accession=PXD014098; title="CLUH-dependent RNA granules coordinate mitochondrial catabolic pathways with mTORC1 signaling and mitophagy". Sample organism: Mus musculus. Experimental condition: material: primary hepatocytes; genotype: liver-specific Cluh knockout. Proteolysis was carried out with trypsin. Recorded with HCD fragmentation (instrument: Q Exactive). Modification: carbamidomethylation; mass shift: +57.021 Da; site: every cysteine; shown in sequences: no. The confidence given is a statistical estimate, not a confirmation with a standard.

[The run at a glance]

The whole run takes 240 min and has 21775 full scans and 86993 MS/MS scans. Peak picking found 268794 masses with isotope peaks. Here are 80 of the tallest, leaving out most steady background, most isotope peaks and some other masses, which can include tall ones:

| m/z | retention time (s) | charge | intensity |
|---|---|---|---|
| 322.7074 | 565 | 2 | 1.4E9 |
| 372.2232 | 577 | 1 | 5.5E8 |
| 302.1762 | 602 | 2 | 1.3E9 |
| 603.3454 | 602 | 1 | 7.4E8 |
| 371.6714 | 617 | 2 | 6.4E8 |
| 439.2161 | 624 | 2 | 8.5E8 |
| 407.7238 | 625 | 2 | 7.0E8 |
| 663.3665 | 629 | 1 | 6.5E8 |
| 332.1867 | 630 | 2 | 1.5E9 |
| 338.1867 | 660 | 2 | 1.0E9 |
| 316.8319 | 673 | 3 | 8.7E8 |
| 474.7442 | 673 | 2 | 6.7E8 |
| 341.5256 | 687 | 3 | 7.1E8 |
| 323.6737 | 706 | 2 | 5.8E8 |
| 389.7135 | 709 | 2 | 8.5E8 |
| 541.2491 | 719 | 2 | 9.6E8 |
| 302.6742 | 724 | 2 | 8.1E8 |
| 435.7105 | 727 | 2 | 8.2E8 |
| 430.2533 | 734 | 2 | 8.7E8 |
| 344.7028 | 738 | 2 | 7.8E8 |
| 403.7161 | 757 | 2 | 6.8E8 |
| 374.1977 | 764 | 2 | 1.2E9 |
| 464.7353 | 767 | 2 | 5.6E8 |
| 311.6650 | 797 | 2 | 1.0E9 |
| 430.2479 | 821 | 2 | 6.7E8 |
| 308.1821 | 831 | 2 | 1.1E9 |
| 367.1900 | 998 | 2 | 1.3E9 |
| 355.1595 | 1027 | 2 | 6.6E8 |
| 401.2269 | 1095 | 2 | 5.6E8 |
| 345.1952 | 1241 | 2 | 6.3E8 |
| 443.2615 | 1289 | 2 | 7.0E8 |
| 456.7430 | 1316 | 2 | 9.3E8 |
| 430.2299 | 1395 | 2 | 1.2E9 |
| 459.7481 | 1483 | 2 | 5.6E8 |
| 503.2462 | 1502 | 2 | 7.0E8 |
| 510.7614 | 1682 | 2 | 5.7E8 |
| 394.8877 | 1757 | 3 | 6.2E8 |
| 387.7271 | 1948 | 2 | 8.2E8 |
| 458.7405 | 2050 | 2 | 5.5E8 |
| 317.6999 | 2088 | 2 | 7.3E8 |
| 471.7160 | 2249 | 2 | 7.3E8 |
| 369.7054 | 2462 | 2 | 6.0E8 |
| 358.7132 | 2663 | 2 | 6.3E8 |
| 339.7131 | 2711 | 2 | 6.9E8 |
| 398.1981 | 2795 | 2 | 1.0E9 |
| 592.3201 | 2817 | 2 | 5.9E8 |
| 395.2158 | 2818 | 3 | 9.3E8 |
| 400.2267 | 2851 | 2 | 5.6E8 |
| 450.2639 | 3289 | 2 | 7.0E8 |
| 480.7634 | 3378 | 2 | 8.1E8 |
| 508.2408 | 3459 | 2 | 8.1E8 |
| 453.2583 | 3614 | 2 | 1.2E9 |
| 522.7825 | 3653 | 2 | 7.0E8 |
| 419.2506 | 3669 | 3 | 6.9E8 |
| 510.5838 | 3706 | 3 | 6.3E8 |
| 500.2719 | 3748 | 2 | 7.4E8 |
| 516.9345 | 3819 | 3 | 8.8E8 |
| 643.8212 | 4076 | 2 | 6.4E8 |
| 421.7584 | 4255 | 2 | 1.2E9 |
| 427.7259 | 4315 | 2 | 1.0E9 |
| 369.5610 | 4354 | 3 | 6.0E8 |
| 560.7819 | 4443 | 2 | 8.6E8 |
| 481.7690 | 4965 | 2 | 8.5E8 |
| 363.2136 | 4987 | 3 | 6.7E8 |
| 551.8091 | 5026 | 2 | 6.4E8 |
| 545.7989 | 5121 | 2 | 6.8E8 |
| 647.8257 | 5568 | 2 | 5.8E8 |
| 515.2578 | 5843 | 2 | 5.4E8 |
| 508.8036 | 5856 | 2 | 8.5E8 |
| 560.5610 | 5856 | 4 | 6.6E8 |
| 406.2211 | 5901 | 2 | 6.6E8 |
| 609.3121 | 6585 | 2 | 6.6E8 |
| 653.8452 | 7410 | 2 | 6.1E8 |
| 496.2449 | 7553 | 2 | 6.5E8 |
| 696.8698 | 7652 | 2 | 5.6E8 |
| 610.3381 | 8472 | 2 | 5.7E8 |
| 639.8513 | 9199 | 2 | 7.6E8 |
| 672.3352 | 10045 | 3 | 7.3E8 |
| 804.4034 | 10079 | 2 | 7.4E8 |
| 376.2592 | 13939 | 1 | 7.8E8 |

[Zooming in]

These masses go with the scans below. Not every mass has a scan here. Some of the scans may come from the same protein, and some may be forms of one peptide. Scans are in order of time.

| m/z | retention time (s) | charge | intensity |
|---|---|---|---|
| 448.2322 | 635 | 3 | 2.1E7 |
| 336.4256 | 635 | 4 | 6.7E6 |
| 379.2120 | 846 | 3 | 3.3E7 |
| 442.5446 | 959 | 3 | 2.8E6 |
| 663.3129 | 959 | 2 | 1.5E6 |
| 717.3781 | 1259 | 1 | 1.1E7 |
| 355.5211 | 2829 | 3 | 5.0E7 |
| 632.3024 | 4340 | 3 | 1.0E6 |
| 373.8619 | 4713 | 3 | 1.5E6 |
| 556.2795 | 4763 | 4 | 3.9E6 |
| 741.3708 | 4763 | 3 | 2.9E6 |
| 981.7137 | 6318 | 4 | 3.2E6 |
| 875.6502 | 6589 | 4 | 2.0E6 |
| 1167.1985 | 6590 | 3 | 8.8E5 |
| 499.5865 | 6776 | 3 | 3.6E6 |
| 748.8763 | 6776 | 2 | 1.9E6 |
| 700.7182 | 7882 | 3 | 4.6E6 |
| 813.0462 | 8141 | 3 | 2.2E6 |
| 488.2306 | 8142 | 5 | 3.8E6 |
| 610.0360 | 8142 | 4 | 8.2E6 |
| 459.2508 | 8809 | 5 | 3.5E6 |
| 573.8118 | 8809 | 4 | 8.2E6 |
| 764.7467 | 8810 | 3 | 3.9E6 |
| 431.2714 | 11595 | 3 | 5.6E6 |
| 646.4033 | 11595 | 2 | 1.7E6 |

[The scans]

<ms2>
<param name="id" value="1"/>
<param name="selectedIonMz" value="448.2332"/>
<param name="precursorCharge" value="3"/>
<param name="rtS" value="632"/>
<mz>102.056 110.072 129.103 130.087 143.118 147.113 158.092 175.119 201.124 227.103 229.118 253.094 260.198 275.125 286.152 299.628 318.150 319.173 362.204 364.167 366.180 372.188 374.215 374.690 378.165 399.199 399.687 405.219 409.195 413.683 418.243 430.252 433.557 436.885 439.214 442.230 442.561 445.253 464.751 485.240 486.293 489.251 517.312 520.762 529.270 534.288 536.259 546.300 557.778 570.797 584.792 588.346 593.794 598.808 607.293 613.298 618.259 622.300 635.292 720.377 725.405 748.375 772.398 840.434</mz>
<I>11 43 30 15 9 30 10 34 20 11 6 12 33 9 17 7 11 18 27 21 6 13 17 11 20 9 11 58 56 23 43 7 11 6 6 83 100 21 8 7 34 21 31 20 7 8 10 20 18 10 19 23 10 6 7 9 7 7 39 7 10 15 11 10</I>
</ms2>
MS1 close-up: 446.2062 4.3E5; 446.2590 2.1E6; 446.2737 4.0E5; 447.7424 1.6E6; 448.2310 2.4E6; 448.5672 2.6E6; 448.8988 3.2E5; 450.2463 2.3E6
Possible sequences: {"EERRPETAAQR": "99%"}
Source protein: ERO1-like protein alpha (Ero1a, Q8R180)
Identified fragments: 442.561 -> precursor-NH3³⁺ | 442.230 -> precursor-H2O³⁺ | 405.219 -> y10³⁺ | 175.119 -> y1 | 362.204 -> y9³⁺ | 445.253 -> y4 | 520.762 -> b9²⁺ | 546.300 -> y5 | 584.792 -> b10²⁺ | 286.152 -> b4²⁺ | 374.215 -> y3 | 372.188 -> internal TAAQ | 102.056 -> a1 | 772.398 -> y7 | 158.092 -> y1-NH3 | 399.199 -> b6²⁺ | 534.288 -> y9-NH3²⁺ | 464.751 -> y8²⁺ | 485.240 -> b8²⁺ | 529.270 -> y5-NH3 | 598.808 -> y10-NH3²⁺

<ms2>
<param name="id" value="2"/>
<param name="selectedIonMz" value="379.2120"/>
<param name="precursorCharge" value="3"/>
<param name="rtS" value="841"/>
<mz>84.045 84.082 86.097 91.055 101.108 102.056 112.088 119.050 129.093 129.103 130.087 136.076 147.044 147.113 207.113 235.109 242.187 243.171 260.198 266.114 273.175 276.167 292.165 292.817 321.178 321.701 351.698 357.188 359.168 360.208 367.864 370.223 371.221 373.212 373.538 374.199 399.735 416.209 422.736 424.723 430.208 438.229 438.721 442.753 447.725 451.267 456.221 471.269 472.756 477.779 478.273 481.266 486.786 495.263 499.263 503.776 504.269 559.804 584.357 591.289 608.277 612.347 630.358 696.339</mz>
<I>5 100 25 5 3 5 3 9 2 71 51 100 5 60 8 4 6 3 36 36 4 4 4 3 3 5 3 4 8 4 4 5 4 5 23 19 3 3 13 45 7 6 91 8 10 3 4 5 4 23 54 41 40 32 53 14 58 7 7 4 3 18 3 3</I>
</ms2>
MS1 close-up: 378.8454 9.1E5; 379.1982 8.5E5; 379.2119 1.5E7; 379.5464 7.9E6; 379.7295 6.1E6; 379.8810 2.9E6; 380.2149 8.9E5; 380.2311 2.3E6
Possible sequences: unassigned

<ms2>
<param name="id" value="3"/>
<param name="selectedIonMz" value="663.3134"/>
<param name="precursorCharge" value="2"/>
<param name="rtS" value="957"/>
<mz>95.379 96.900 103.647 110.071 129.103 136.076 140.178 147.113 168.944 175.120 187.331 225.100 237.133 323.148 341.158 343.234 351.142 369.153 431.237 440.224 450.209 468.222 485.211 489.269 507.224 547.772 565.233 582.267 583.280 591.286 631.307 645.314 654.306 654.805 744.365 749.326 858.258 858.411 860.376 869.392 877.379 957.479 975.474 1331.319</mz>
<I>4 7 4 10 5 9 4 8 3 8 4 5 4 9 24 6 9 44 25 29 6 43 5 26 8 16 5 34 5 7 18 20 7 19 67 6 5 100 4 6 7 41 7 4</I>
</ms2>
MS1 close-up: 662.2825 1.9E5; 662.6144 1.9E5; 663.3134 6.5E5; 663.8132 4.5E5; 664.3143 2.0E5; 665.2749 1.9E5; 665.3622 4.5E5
Possible sequences: {"GSSHVNPTDANAR": "99%"}
Source protein: Polymeric immunoglobulin receptor (Pigr, O70570)
Identified fragments: 858.411 -> y8 | 744.365 -> y7 | 369.153 -> b4 | 468.222 -> b5 | 957.479 -> y9 | 582.267 -> b6 | 440.224 -> a5 | 431.237 -> y4 | 341.158 -> a4 | 654.805 -> precursor-NH3²⁺ | 547.772 -> y10²⁺ | 110.071 -> Imm-H | 351.142 -> b4-H2O | 175.120 -> y1 | 877.379 -> b9-H2O | 591.286 -> y11²⁺ | 654.306 -> precursor-H2O²⁺ | 450.209 -> b5-H2O | 225.100 -> internal SH | 565.233 -> b6-NH3 | 237.133 -> internal HV

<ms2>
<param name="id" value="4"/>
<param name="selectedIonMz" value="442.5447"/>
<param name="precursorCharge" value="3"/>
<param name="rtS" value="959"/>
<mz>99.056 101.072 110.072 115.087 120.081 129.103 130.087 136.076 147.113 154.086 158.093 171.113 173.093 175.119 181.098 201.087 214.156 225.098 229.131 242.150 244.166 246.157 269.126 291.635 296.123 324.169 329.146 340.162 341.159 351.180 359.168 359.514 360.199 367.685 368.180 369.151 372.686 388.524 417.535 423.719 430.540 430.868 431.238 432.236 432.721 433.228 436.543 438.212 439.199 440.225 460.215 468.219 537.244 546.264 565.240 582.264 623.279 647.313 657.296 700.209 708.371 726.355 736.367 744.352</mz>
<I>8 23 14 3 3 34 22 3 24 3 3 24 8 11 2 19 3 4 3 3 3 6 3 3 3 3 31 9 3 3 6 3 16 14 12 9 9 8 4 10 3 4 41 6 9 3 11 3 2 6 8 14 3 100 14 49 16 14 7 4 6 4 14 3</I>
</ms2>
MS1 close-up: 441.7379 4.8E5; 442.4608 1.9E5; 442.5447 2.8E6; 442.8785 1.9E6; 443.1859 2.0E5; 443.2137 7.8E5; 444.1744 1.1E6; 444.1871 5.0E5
The same neutral mass as scan 3, in a different charge state and at about the same time. Recurring here: that scan's b4, b5, b6, y1 and y4.
Possible sequences: {"GSSHVNPTDANAR": "99%"}
Source protein: Polymeric immunoglobulin receptor (Pigr, O70570)
Identified fragments: 546.264 -> y5 | 582.264 -> b6 | 431.238 -> y4 | 360.199 -> y3 | 110.072 -> Imm-H | 468.219 -> b5 | 565.240 -> b6-NH3 | 647.313 -> y6 | 436.543 -> precursor-H2O³⁺ | 175.119 -> y1 | 369.151 -> b4 | 340.162 -> b7²⁺ | 372.686 -> y7²⁺ | 440.225 -> a5 | 246.157 -> y2 | 726.355 -> y7-H2O | 225.098 -> internal SH | 341.159 -> a4 | 158.093 -> y1-NH3 | 229.131 -> y2-NH3 | 351.180 -> internal HVN | 291.635 -> b6²⁺ | 438.212 -> internal SHVN | 324.169 -> internal SHV | 439.199 -> b9-H2O²⁺

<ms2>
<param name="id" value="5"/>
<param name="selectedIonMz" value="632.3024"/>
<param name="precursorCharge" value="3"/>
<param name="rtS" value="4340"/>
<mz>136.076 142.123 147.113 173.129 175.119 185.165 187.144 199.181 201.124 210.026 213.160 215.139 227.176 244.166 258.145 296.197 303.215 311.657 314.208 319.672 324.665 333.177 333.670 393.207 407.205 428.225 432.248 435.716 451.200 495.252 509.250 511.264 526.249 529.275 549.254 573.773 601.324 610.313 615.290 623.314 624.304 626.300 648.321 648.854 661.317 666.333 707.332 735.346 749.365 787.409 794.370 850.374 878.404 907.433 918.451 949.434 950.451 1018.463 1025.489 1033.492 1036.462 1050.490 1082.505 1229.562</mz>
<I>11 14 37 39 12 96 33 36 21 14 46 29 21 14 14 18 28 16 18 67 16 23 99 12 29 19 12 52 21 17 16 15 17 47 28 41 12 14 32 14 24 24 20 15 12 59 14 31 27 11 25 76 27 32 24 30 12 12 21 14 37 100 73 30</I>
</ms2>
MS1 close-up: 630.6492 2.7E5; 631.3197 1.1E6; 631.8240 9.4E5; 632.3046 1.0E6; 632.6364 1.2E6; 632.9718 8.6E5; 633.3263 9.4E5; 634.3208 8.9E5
Possible sequences: {"RAAETHFGFETVSEGEK": "99%"}
Source protein: 2-methoxy-6-polyprenyl-1,4-benzoquinol methylase, mitochondrial (Coq5, Q9CXI0)
Identified fragments: 333.670 -> b6²⁺ | 1082.505 -> y10 | 666.333 -> b6 | 435.716 -> b8²⁺ | 529.275 -> b5 | 573.773 -> b10²⁺ | 173.129 -> internal TV-CO | 147.113 -> y1 | 615.290 -> y11²⁺ | 1229.562 -> y11 | 407.205 -> b7²⁺ | 549.254 -> y5 | 749.365 -> y7 | 878.404 -> y8 | 626.300 -> precursor-H2O³⁺ | 624.304 -> b11²⁺ | 333.177 -> y3 | 201.124 -> internal TV | 1025.489 -> y9 | 648.321 -> y6 | 428.225 -> b4 | 509.250 -> b9²⁺ | 324.665 -> y6²⁺ | 511.264 -> b5-H2O | 258.145 -> y2-H2O

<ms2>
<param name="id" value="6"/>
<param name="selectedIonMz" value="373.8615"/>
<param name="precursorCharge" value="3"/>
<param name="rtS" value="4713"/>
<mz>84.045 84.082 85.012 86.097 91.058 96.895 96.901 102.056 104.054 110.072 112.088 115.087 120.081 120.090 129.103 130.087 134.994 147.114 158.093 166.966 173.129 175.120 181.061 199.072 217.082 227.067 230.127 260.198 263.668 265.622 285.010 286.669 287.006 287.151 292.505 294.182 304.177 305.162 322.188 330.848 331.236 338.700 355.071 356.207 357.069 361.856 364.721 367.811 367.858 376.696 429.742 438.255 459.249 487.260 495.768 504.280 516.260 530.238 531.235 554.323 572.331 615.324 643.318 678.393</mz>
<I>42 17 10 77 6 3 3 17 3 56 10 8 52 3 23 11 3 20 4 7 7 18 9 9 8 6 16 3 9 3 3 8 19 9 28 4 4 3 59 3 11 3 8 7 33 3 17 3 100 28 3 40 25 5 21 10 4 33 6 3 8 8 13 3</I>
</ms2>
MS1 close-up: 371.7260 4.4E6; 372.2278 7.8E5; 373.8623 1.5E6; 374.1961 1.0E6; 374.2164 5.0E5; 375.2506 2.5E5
Possible sequences: {"EDFRLHFR": "99%"}
Source protein: ERO1-like protein alpha (Ero1a, Q8R180)
Identified fragments: 367.858 -> precursor-H2O³⁺ | 86.097 -> Imm-L/I | 322.188 -> y2 | 110.072 -> Imm-H | 120.081 -> Imm-F | 84.045 -> Imm-E-H2O | 438.255 -> y6²⁺ | 530.238 -> b4-H2O | 292.505 -> y6³⁺ | 459.249 -> y3 | 495.768 -> y7²⁺ | 175.120 -> y1 | 102.056 -> a1 | 364.721 -> y5²⁺ | 230.127 -> y3²⁺ | 643.318 -> b5-H2O | 112.088 -> Imm-R-NH3 | 572.331 -> y4 | 286.669 -> y4²⁺ | 217.082 -> a2 | 356.207 -> y5-NH3²⁺ | 227.067 -> b2-H2O | 487.260 -> y7-NH3²⁺ | 158.093 -> y1-NH3 | 304.177 -> y2-H2O | 305.162 -> y2-NH3 | 429.742 -> y6-NH3²⁺ | 330.848 -> y7³⁺ | 554.323 -> y4-H2O | 265.622 -> b4-H2O²⁺

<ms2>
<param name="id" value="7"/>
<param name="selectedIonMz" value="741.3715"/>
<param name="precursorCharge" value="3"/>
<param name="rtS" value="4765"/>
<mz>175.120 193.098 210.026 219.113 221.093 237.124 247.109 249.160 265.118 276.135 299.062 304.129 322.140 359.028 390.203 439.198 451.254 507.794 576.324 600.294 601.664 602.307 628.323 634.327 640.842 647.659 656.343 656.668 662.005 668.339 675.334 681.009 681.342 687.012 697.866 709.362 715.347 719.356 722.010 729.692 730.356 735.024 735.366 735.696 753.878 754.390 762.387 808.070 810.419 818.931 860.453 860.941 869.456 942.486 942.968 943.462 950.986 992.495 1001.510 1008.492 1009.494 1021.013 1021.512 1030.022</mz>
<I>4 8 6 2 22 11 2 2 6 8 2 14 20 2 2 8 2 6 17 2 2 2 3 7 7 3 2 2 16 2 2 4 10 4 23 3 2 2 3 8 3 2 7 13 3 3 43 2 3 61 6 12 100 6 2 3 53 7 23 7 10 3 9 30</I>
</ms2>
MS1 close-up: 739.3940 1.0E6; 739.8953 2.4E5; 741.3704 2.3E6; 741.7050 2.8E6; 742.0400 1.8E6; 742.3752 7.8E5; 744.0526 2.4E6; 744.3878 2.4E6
Possible sequences: {"YGTYTLENEHLNRLQSQR": "99%"}
Source protein: Vesicle transport through interaction with t-SNAREs homolog 1B (Vti1b, O88384)
Identified fragments: 869.456 -> y14²⁺ | 818.931 -> y13²⁺ | 950.986 -> y15²⁺ | 762.387 -> y12²⁺ | 1030.022 -> y17²⁺ | 1001.510 -> y16²⁺ | 697.866 -> y11²⁺ | 221.093 -> b2 | 322.140 -> b3 | 576.324 -> y9²⁺ | 304.129 -> b3-H2O | 735.696 -> precursor-NH3³⁺ | 860.941 -> y14-NH3²⁺ | 237.124 -> internal TY-CO | 1021.512 -> y17-NH3²⁺ | 193.098 -> a2 | 640.842 -> y10²⁺ | 735.366 -> precursor-H2O³⁺ | 634.327 -> y15³⁺ | 860.453 -> y14-H2O²⁺ | 507.794 -> y8²⁺ | 265.118 -> internal TY | 687.012 -> y17³⁺ | 175.120 -> y1 | 1021.013 -> y17-H2O²⁺ | 753.878 -> y12-NH3²⁺ | 810.419 -> y13-NH3²⁺ | 247.109 -> internal TY-H2O | 451.254 -> y7²⁺

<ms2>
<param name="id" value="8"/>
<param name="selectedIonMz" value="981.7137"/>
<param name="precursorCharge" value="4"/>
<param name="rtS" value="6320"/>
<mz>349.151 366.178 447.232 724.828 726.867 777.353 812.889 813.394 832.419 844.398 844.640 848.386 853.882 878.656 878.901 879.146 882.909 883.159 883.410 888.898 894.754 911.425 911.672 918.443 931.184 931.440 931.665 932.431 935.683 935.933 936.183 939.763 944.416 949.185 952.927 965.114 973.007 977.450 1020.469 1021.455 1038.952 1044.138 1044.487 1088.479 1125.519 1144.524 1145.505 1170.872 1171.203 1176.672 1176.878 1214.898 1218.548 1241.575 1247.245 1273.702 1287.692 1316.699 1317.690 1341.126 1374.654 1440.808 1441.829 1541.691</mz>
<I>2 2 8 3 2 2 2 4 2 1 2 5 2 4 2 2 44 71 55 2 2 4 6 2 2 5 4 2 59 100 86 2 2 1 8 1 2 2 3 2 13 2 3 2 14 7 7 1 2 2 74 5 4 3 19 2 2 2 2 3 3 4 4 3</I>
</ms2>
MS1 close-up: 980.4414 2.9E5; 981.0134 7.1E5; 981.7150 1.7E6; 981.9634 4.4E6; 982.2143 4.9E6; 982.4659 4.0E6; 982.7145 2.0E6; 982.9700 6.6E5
Possible sequences: {"AIPNPGPFANEREIQNVGDQAQENRASGDAGSADGQSR": "90%"}
Source protein: Polymeric immunoglobulin receptor (Pigr, O70570)
Identified fragments: 935.933 -> y36⁴⁺ isotope | 936.183 -> y36⁴⁺ 2nd isotope | 1176.878 -> y34³⁺ | 935.683 -> y36⁴⁺ | 1247.245 -> y36³⁺ | 1125.519 -> y32³⁺ | 1038.952 -> y21²⁺ | 447.232 -> y4 | 952.927 -> y19²⁺ | 1145.505 -> y23²⁺ | 1144.524 -> y33³⁺ | 911.672 -> y35⁴⁺ isotope | 848.386 -> y9 | 1214.898 -> y35³⁺ | 911.425 -> y35⁴⁺ | 1020.469 -> y29³⁺ | 724.828 -> y15²⁺ | 1044.138 -> y30³⁺ | 366.178 -> internal PNPG | 1088.479 -> y22²⁺ | 944.416 -> y19-NH3²⁺ | 977.450 -> precursor-NH3⁴⁺ | 888.898 -> y18²⁺ | 777.353 -> y8 | 844.398 -> y25³⁺

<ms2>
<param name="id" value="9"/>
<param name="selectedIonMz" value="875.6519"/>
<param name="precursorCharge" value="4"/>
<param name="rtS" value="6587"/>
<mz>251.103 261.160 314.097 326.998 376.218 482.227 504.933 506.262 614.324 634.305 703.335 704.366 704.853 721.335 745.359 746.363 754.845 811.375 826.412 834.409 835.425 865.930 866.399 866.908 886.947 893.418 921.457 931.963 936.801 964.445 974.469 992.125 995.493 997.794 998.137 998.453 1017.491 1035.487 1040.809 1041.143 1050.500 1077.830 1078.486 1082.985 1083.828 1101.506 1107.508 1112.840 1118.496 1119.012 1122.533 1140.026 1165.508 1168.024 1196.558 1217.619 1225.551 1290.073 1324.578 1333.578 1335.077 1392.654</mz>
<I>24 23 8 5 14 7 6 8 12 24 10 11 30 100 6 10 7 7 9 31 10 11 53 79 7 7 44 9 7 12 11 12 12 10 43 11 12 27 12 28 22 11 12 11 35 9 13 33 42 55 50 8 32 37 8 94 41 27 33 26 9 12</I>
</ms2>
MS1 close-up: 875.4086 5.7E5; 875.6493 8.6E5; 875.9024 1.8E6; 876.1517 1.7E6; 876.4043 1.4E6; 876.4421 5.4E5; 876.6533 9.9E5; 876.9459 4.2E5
Possible sequences: {"YSEEANRIEECEQAERLGAVDESLSEETQK": "99%"}
Source protein: ERO1-like protein alpha (Ero1a, Q8R180)
Identified fragments: 721.335 -> y6 | 921.457 -> y8 | 1118.496 -> b19²⁺ | 1225.551 -> b21²⁺ | 1168.024 -> b20²⁺ | 1083.828 -> y28³⁺ | 1112.840 -> y29³⁺ | 1324.578 -> b23-H2O²⁺ | 1165.508 -> y10 | 834.409 -> y7 | 1041.143 -> y27³⁺ isotope | 1290.073 -> b22²⁺ | 1333.578 -> b23²⁺ | 251.103 -> b2 | 634.305 -> y5 | 1050.500 -> y9 | 376.218 -> y3 | 1392.654 -> y13 | 995.493 -> y18²⁺ | 1040.809 -> y27³⁺ | 1082.985 -> b18²⁺ | 997.794 -> y26³⁺ | 703.335 -> y6-H2O | 1140.026 -> y20²⁺ | 482.227 -> b8²⁺ | 886.947 -> y16-H2O²⁺

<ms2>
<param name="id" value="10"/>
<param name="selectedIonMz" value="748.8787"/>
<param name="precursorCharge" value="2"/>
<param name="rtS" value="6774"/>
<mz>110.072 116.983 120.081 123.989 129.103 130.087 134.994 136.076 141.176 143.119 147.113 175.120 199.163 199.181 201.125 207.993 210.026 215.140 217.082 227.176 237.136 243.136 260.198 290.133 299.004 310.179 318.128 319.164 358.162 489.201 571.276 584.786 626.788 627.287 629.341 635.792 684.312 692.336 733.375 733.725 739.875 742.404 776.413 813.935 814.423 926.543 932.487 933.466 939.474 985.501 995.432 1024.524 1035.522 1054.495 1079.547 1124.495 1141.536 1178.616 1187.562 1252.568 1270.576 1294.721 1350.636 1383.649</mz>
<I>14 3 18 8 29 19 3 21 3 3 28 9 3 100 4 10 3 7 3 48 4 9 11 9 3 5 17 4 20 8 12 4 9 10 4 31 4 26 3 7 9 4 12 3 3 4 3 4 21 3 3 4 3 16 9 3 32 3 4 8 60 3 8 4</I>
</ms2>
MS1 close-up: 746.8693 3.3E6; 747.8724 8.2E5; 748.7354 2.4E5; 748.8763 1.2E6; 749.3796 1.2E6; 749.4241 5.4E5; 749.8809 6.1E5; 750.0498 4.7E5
Possible sequences: {"LLESDYFRYYK": "99%"}
Source protein: ERO1-like protein alpha (Ero1a, Q8R180)
Identified fragments: 199.181 -> a2 | 1270.576 -> y9 | 227.176 -> b2 | 1141.536 -> y8 | 635.792 -> y9²⁺ | 129.103 -> y1-H2O | 147.113 -> y1 | 692.336 -> y10²⁺ | 136.076 -> Imm-Y | 939.474 -> y6 | 130.087 -> y1-NH3 | 120.081 -> Imm-F | 1054.495 -> y7 | 776.413 -> y5 | 571.276 -> y8²⁺ | 627.287 -> y9-NH3²⁺ | 626.788 -> y9-H2O²⁺ | 739.875 -> precursor-H2O²⁺ | 243.136 -> internal LE | 1350.636 -> b10 | 1252.568 -> y9-H2O | 215.140 -> internal LE-CO | 310.179 -> y2 | 629.341 -> y4 | 1187.562 -> b9 | 1383.649 -> y10 | 1024.524 -> b8 | 1124.495 -> y8-NH3 | 217.082 -> internal ES

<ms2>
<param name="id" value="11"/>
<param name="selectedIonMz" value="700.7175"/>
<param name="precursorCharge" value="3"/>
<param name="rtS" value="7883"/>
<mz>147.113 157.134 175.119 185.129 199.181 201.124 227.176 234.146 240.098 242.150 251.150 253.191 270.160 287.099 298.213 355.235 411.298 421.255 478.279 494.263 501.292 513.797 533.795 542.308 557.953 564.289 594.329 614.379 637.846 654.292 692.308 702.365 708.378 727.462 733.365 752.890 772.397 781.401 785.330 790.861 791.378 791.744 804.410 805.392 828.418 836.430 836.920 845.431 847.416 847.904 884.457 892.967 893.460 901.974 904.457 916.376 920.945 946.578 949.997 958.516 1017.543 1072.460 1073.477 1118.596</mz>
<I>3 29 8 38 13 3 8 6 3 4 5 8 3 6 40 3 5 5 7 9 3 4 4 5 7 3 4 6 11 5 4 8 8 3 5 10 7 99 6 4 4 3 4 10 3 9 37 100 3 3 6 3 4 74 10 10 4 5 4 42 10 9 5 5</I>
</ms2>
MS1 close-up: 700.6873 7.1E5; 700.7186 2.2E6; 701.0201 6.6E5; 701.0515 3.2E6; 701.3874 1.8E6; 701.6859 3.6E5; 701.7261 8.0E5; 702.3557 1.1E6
Possible sequences: {"ALLLQGTESLNRATQSIER": "99%"}
Source protein: Vesicle transport through interaction with t-SNAREs homolog 1B (Vti1b, O88384)
Identified fragments: 845.431 -> y15²⁺ | 781.401 -> y14²⁺ | 901.974 -> y16²⁺ | 958.516 -> y17²⁺ | 298.213 -> b3 | 185.129 -> b2 | 836.920 -> y15-NH3²⁺ | 157.134 -> a2 | 199.181 -> internal LL-CO | 637.846 -> y11²⁺ | 752.890 -> y13²⁺ | 836.430 -> y15-H2O²⁺ | 227.176 -> internal LL | 702.365 -> y12²⁺ | 175.119 -> y1 | 772.397 -> y14-H2O²⁺ | 411.298 -> b4 | 242.150 -> internal LQ | 893.460 -> y16-NH3²⁺ | 949.997 -> y17-NH3²⁺ | 594.329 -> y10²⁺ | 892.967 -> y16-H2O²⁺ | 201.124 -> internal SL | 355.235 -> internal LLQ

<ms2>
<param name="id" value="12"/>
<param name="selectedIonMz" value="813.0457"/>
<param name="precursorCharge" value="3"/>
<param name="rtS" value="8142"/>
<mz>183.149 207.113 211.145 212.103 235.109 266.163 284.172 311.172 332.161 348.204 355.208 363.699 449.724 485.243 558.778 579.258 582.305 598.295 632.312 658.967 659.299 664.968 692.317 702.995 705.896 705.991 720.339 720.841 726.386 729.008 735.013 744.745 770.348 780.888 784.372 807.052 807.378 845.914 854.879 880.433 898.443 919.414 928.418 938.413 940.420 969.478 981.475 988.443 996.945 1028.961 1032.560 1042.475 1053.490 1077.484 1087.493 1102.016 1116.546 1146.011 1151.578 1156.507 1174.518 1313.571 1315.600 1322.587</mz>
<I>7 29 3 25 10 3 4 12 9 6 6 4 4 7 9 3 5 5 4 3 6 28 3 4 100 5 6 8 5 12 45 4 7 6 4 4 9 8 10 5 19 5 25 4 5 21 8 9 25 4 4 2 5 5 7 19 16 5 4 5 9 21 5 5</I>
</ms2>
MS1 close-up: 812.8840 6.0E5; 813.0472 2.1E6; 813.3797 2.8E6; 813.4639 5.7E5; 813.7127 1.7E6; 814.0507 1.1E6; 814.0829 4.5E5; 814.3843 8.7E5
Possible sequences: {"SFPLHFDENSFFAGDKNEAHK": "99%"}
Source protein: ERO1-like protein alpha (Ero1a, Q8R180)
Identified fragments: 735.013 -> y19³⁺ | 207.113 -> a2 | 996.945 -> y17²⁺ | 928.418 -> y16²⁺ | 969.478 -> y9 | 898.443 -> y8 | 1102.016 -> y19²⁺ | 1116.546 -> y10 | 235.109 -> b2 | 854.879 -> y15²⁺ | 332.161 -> b3 | 1174.518 -> b10 | 558.778 -> y10²⁺ | 807.378 -> precursor-NH3³⁺ | 988.443 -> y17-NH3²⁺ | 1087.493 -> b9 | 183.149 -> internal PL-CO | 485.243 -> y9²⁺ | 770.348 -> b13²⁺ | 355.208 -> y3 | 348.204 -> internal PLH | 919.414 -> y16-H2O²⁺ | 1146.011 -> b20²⁺ | 1053.490 -> y18²⁺ | 598.295 -> y5 | 1156.507 -> b10-H2O | 726.386 -> y6 | 1077.484 -> b19²⁺ | 582.305 -> b5 | 880.433 -> y8-H2O | 449.724 -> y8²⁺ | 363.699 -> y6²⁺ | 284.172 -> y2 | 632.312 -> y11²⁺ | 807.052 -> precursor-H2O³⁺ | 266.163 -> y2-H2O | 211.145 -> internal PL

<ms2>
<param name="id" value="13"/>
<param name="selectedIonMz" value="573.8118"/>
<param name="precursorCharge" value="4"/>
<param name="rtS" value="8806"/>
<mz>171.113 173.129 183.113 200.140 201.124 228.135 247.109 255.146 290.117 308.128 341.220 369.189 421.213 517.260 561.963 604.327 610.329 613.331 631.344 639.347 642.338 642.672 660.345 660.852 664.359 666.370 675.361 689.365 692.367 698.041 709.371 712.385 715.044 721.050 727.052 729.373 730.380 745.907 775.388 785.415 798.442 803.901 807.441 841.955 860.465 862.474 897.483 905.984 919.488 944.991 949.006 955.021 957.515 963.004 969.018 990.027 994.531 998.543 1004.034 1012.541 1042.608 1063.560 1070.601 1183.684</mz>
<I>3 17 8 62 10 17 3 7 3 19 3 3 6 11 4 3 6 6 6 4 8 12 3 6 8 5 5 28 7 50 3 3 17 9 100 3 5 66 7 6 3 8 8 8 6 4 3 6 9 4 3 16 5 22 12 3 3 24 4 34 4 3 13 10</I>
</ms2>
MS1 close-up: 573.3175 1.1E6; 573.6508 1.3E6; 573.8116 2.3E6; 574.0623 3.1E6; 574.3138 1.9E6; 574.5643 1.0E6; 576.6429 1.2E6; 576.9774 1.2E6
Possible sequences: {"ISTSVRELENFRHLLQNVH": "99%"}
Source protein: ERO1-like protein alpha (Ero1a, Q8R180)
Identified fragments: 727.052 -> y18³⁺ | 698.041 -> y17³⁺ | 173.129 -> a2 | 201.124 -> b2 | 841.955 -> b14²⁺ | 183.113 -> b2-H2O | 664.359 -> y16³⁺ | 255.146 -> y2 | 785.415 -> b13²⁺ | 610.329 -> y5 | 639.347 -> y10²⁺ | 369.189 -> y3

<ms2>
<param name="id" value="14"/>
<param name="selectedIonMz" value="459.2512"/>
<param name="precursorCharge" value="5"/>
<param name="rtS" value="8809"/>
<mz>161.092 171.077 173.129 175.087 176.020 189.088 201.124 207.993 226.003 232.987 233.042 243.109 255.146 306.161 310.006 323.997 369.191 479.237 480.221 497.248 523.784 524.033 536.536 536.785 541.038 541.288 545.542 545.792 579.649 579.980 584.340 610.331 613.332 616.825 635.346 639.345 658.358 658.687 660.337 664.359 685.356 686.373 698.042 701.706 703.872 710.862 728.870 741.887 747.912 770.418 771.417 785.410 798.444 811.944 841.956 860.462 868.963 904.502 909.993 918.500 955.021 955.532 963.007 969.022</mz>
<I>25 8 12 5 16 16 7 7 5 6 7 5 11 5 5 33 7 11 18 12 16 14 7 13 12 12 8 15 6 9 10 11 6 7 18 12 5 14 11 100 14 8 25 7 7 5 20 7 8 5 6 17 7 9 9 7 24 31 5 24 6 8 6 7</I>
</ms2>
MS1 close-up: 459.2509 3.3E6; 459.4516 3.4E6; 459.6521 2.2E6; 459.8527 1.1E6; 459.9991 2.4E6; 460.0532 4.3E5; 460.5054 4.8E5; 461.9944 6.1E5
Same neutral mass as scan 13, at another charge and at about the same time. Recurring here: scan 13's b13²⁺, b14²⁺, y2, y3, y5, y10²⁺, y16³⁺ and y17³⁺.
Possible sequences: {"ISTSVRELENFRHLLQNVH": "99%"}
Source protein: ERO1-like protein alpha (Ero1a, Q8R180)
Identified fragments: 664.359 -> y16³⁺ | 698.042 -> y17³⁺ | 635.346 -> y15³⁺ | 480.221 -> y4-NH3 | 785.410 -> b13²⁺ | 639.345 -> y10²⁺ | 497.248 -> y4 | 173.129 -> a2 | 610.331 -> y5 | 479.237 -> y4-H2O | 255.146 -> y2 | 841.956 -> b14²⁺ | 369.191 -> y3 | 201.124 -> b2 | 703.872 -> y11²⁺

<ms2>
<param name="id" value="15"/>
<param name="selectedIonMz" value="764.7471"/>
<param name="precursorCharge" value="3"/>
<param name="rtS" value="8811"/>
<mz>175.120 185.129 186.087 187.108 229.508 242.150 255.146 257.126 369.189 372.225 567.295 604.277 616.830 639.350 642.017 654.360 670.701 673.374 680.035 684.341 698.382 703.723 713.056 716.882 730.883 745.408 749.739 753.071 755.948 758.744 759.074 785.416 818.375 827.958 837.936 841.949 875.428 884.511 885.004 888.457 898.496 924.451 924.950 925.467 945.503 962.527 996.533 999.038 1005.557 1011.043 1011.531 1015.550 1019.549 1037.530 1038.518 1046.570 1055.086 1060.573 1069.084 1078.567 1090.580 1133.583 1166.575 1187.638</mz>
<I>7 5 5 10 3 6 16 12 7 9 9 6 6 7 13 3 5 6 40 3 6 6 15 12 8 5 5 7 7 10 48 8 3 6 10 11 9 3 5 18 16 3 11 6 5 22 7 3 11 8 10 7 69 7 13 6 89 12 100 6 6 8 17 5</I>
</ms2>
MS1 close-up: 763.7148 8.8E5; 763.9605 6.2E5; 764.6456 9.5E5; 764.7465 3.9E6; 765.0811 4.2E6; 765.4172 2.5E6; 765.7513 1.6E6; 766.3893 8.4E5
The same neutral mass as scan 14, at another charge and at about the same time. The peaks in common include scan 14's b13²⁺, b14²⁺, y2, y3 and y10²⁺.
Possible sequences: {"ISTSVRELENFRHLLQNVH": "99%"}
Source protein: ERO1-like protein alpha (Ero1a, Q8R180)
Identified fragments: 1069.084 -> b18²⁺ | 1019.549 -> b17²⁺ | 759.074 -> precursor-NH3³⁺ | 962.527 -> b16²⁺ | 898.496 -> b15²⁺ | 255.146 -> y2 | 1060.573 -> b18-NH3²⁺ | 716.882 -> b12²⁺ | 841.949 -> b14²⁺ | 187.108 -> internal SV | 758.744 -> precursor-H2O³⁺ | 1011.043 -> b17-NH3²⁺ | 785.416 -> b13²⁺ | 369.189 -> y3 | 639.350 -> y10²⁺ | 1015.550 -> b9 | 1046.570 -> y17²⁺
Further peaks fit a co-eluting peptide: LQVEHTVTEEITDVDLVHAQIHVSEGR, 4+, precursor 764.39. Ions: 175.120 -> y1 | 242.150 -> b2 | 684.341 -> y6 | 1037.530 -> b9 | 1133.583 -> y10 | 1166.575 -> b10

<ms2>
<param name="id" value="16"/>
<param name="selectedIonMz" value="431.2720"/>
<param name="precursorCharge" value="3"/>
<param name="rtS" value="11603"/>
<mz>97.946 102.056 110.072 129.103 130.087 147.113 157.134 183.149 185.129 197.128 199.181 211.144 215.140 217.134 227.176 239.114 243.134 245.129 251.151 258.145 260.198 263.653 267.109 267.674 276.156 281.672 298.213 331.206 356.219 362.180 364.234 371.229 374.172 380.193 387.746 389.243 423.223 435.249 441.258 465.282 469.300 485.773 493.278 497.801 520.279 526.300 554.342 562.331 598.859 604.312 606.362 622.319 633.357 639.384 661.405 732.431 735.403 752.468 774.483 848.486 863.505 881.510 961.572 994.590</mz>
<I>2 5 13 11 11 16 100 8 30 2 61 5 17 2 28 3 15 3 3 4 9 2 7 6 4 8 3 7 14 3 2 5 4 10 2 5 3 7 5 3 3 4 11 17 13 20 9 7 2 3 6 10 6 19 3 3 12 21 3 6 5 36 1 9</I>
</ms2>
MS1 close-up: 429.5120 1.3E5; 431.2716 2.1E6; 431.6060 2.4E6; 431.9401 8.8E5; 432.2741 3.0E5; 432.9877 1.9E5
Possible sequences: {"ALLLEILHEIK": "99%"}
Source protein: ERO1-like protein alpha (Ero1a, Q8R180)
Identified fragments: 157.134 -> a2 | 199.181 -> internal LL-CO | 881.510 -> y7 | 185.129 -> b2 | 227.176 -> internal LL | 752.468 -> y6 | 526.300 -> y4 | 639.384 -> y5 | 497.801 -> y8²⁺ | 215.140 -> internal LE-CO | 147.113 -> y1 | 243.134 -> internal LE | 356.219 -> internal LLE | 110.072 -> Imm-H | 129.103 -> y1-H2O | 493.278 -> internal EILH | 130.087 -> y1-NH3 | 380.193 -> internal LHE | 994.590 -> y8 | 554.342 -> y9²⁺ | 260.198 -> y2 | 267.109 -> internal HE | 389.243 -> y3 | 371.229 -> y3-H2O | 102.056 -> Imm-E | 441.258 -> y7²⁺ | 863.505 -> y7-H2O | 298.213 -> b3 | 239.114 -> internal HE-CO | 469.300 -> internal LLLE | 251.151 -> internal LH | 362.180 -> internal LHE-H2O | 263.653 -> y4²⁺ | 364.234 -> internal ILH

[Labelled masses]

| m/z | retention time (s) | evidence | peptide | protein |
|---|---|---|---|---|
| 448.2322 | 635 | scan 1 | EERRPETAAQR | Ero1a |
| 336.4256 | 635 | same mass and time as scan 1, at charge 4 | EERRPETAAQR | Ero1a |
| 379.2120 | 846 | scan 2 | not assigned | - |
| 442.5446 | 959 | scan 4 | GSSHVNPTDANAR | Pigr |
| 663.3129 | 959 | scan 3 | GSSHVNPTDANAR | Pigr |
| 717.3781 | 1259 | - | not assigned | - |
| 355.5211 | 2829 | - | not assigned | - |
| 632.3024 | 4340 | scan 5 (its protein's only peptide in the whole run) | RAAETHFGFETVSEGEK | Coq5 (rests on one peptide) |
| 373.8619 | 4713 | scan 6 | EDFRLHFR | Ero1a |
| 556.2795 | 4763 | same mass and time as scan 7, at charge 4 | YGTYTLENEHLNRLQSQR | Vti1b |
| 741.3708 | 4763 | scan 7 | YGTYTLENEHLNRLQSQR | Vti1b |
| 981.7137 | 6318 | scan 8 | AIPNPGPFANEREIQNVGDQAQENRASGDAGSADGQSR | Pigr |
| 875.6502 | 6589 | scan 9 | YSEEANRIEECEQAERLGAVDESLSEETQK | Ero1a |
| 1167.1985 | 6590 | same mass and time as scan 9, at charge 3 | YSEEANRIEECEQAERLGAVDESLSEETQK | Ero1a |
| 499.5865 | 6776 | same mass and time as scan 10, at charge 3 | LLESDYFRYYK | Ero1a |
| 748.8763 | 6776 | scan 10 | LLESDYFRYYK | Ero1a |
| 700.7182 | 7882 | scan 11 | ALLLQGTESLNRATQSIER | Vti1b |
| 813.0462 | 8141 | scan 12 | SFPLHFDENSFFAGDKNEAHK | Ero1a |
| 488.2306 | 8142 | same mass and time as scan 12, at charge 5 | SFPLHFDENSFFAGDKNEAHK | Ero1a |
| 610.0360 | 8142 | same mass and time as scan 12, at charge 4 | SFPLHFDENSFFAGDKNEAHK | Ero1a |
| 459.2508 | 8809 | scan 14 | ISTSVRELENFRHLLQNVH | Ero1a |
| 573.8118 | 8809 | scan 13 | ISTSVRELENFRHLLQNVH | Ero1a |
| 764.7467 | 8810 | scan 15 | ISTSVRELENFRHLLQNVH | Ero1a |
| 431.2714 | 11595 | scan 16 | ALLLEILHEIK | Ero1a |
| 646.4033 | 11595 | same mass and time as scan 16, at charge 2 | ALLLEILHEIK | Ero1a |

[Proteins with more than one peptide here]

- Scans 1, 6, 9, 10, 12, 13, 14, 15 and 16: 7 peptides of ERO1-like protein alpha (Ero1a, Q8R180). These scans cover residues 24-34, 68-78, 120-149, 338-369, 372-379 and 446-464 of its 464 residues.
- Scans 3, 4 and 8: 2 peptides of Polymeric immunoglobulin receptor (Pigr, O70570). These scans cover residues 570-582 and 603-640 of its 771 residues.
- Scans 7 and 11: 2 peptides of Vesicle transport through interaction with t-SNAREs homolog 1B (Vti1b, O88384). These scans cover residues 112-148 of its 232 residues.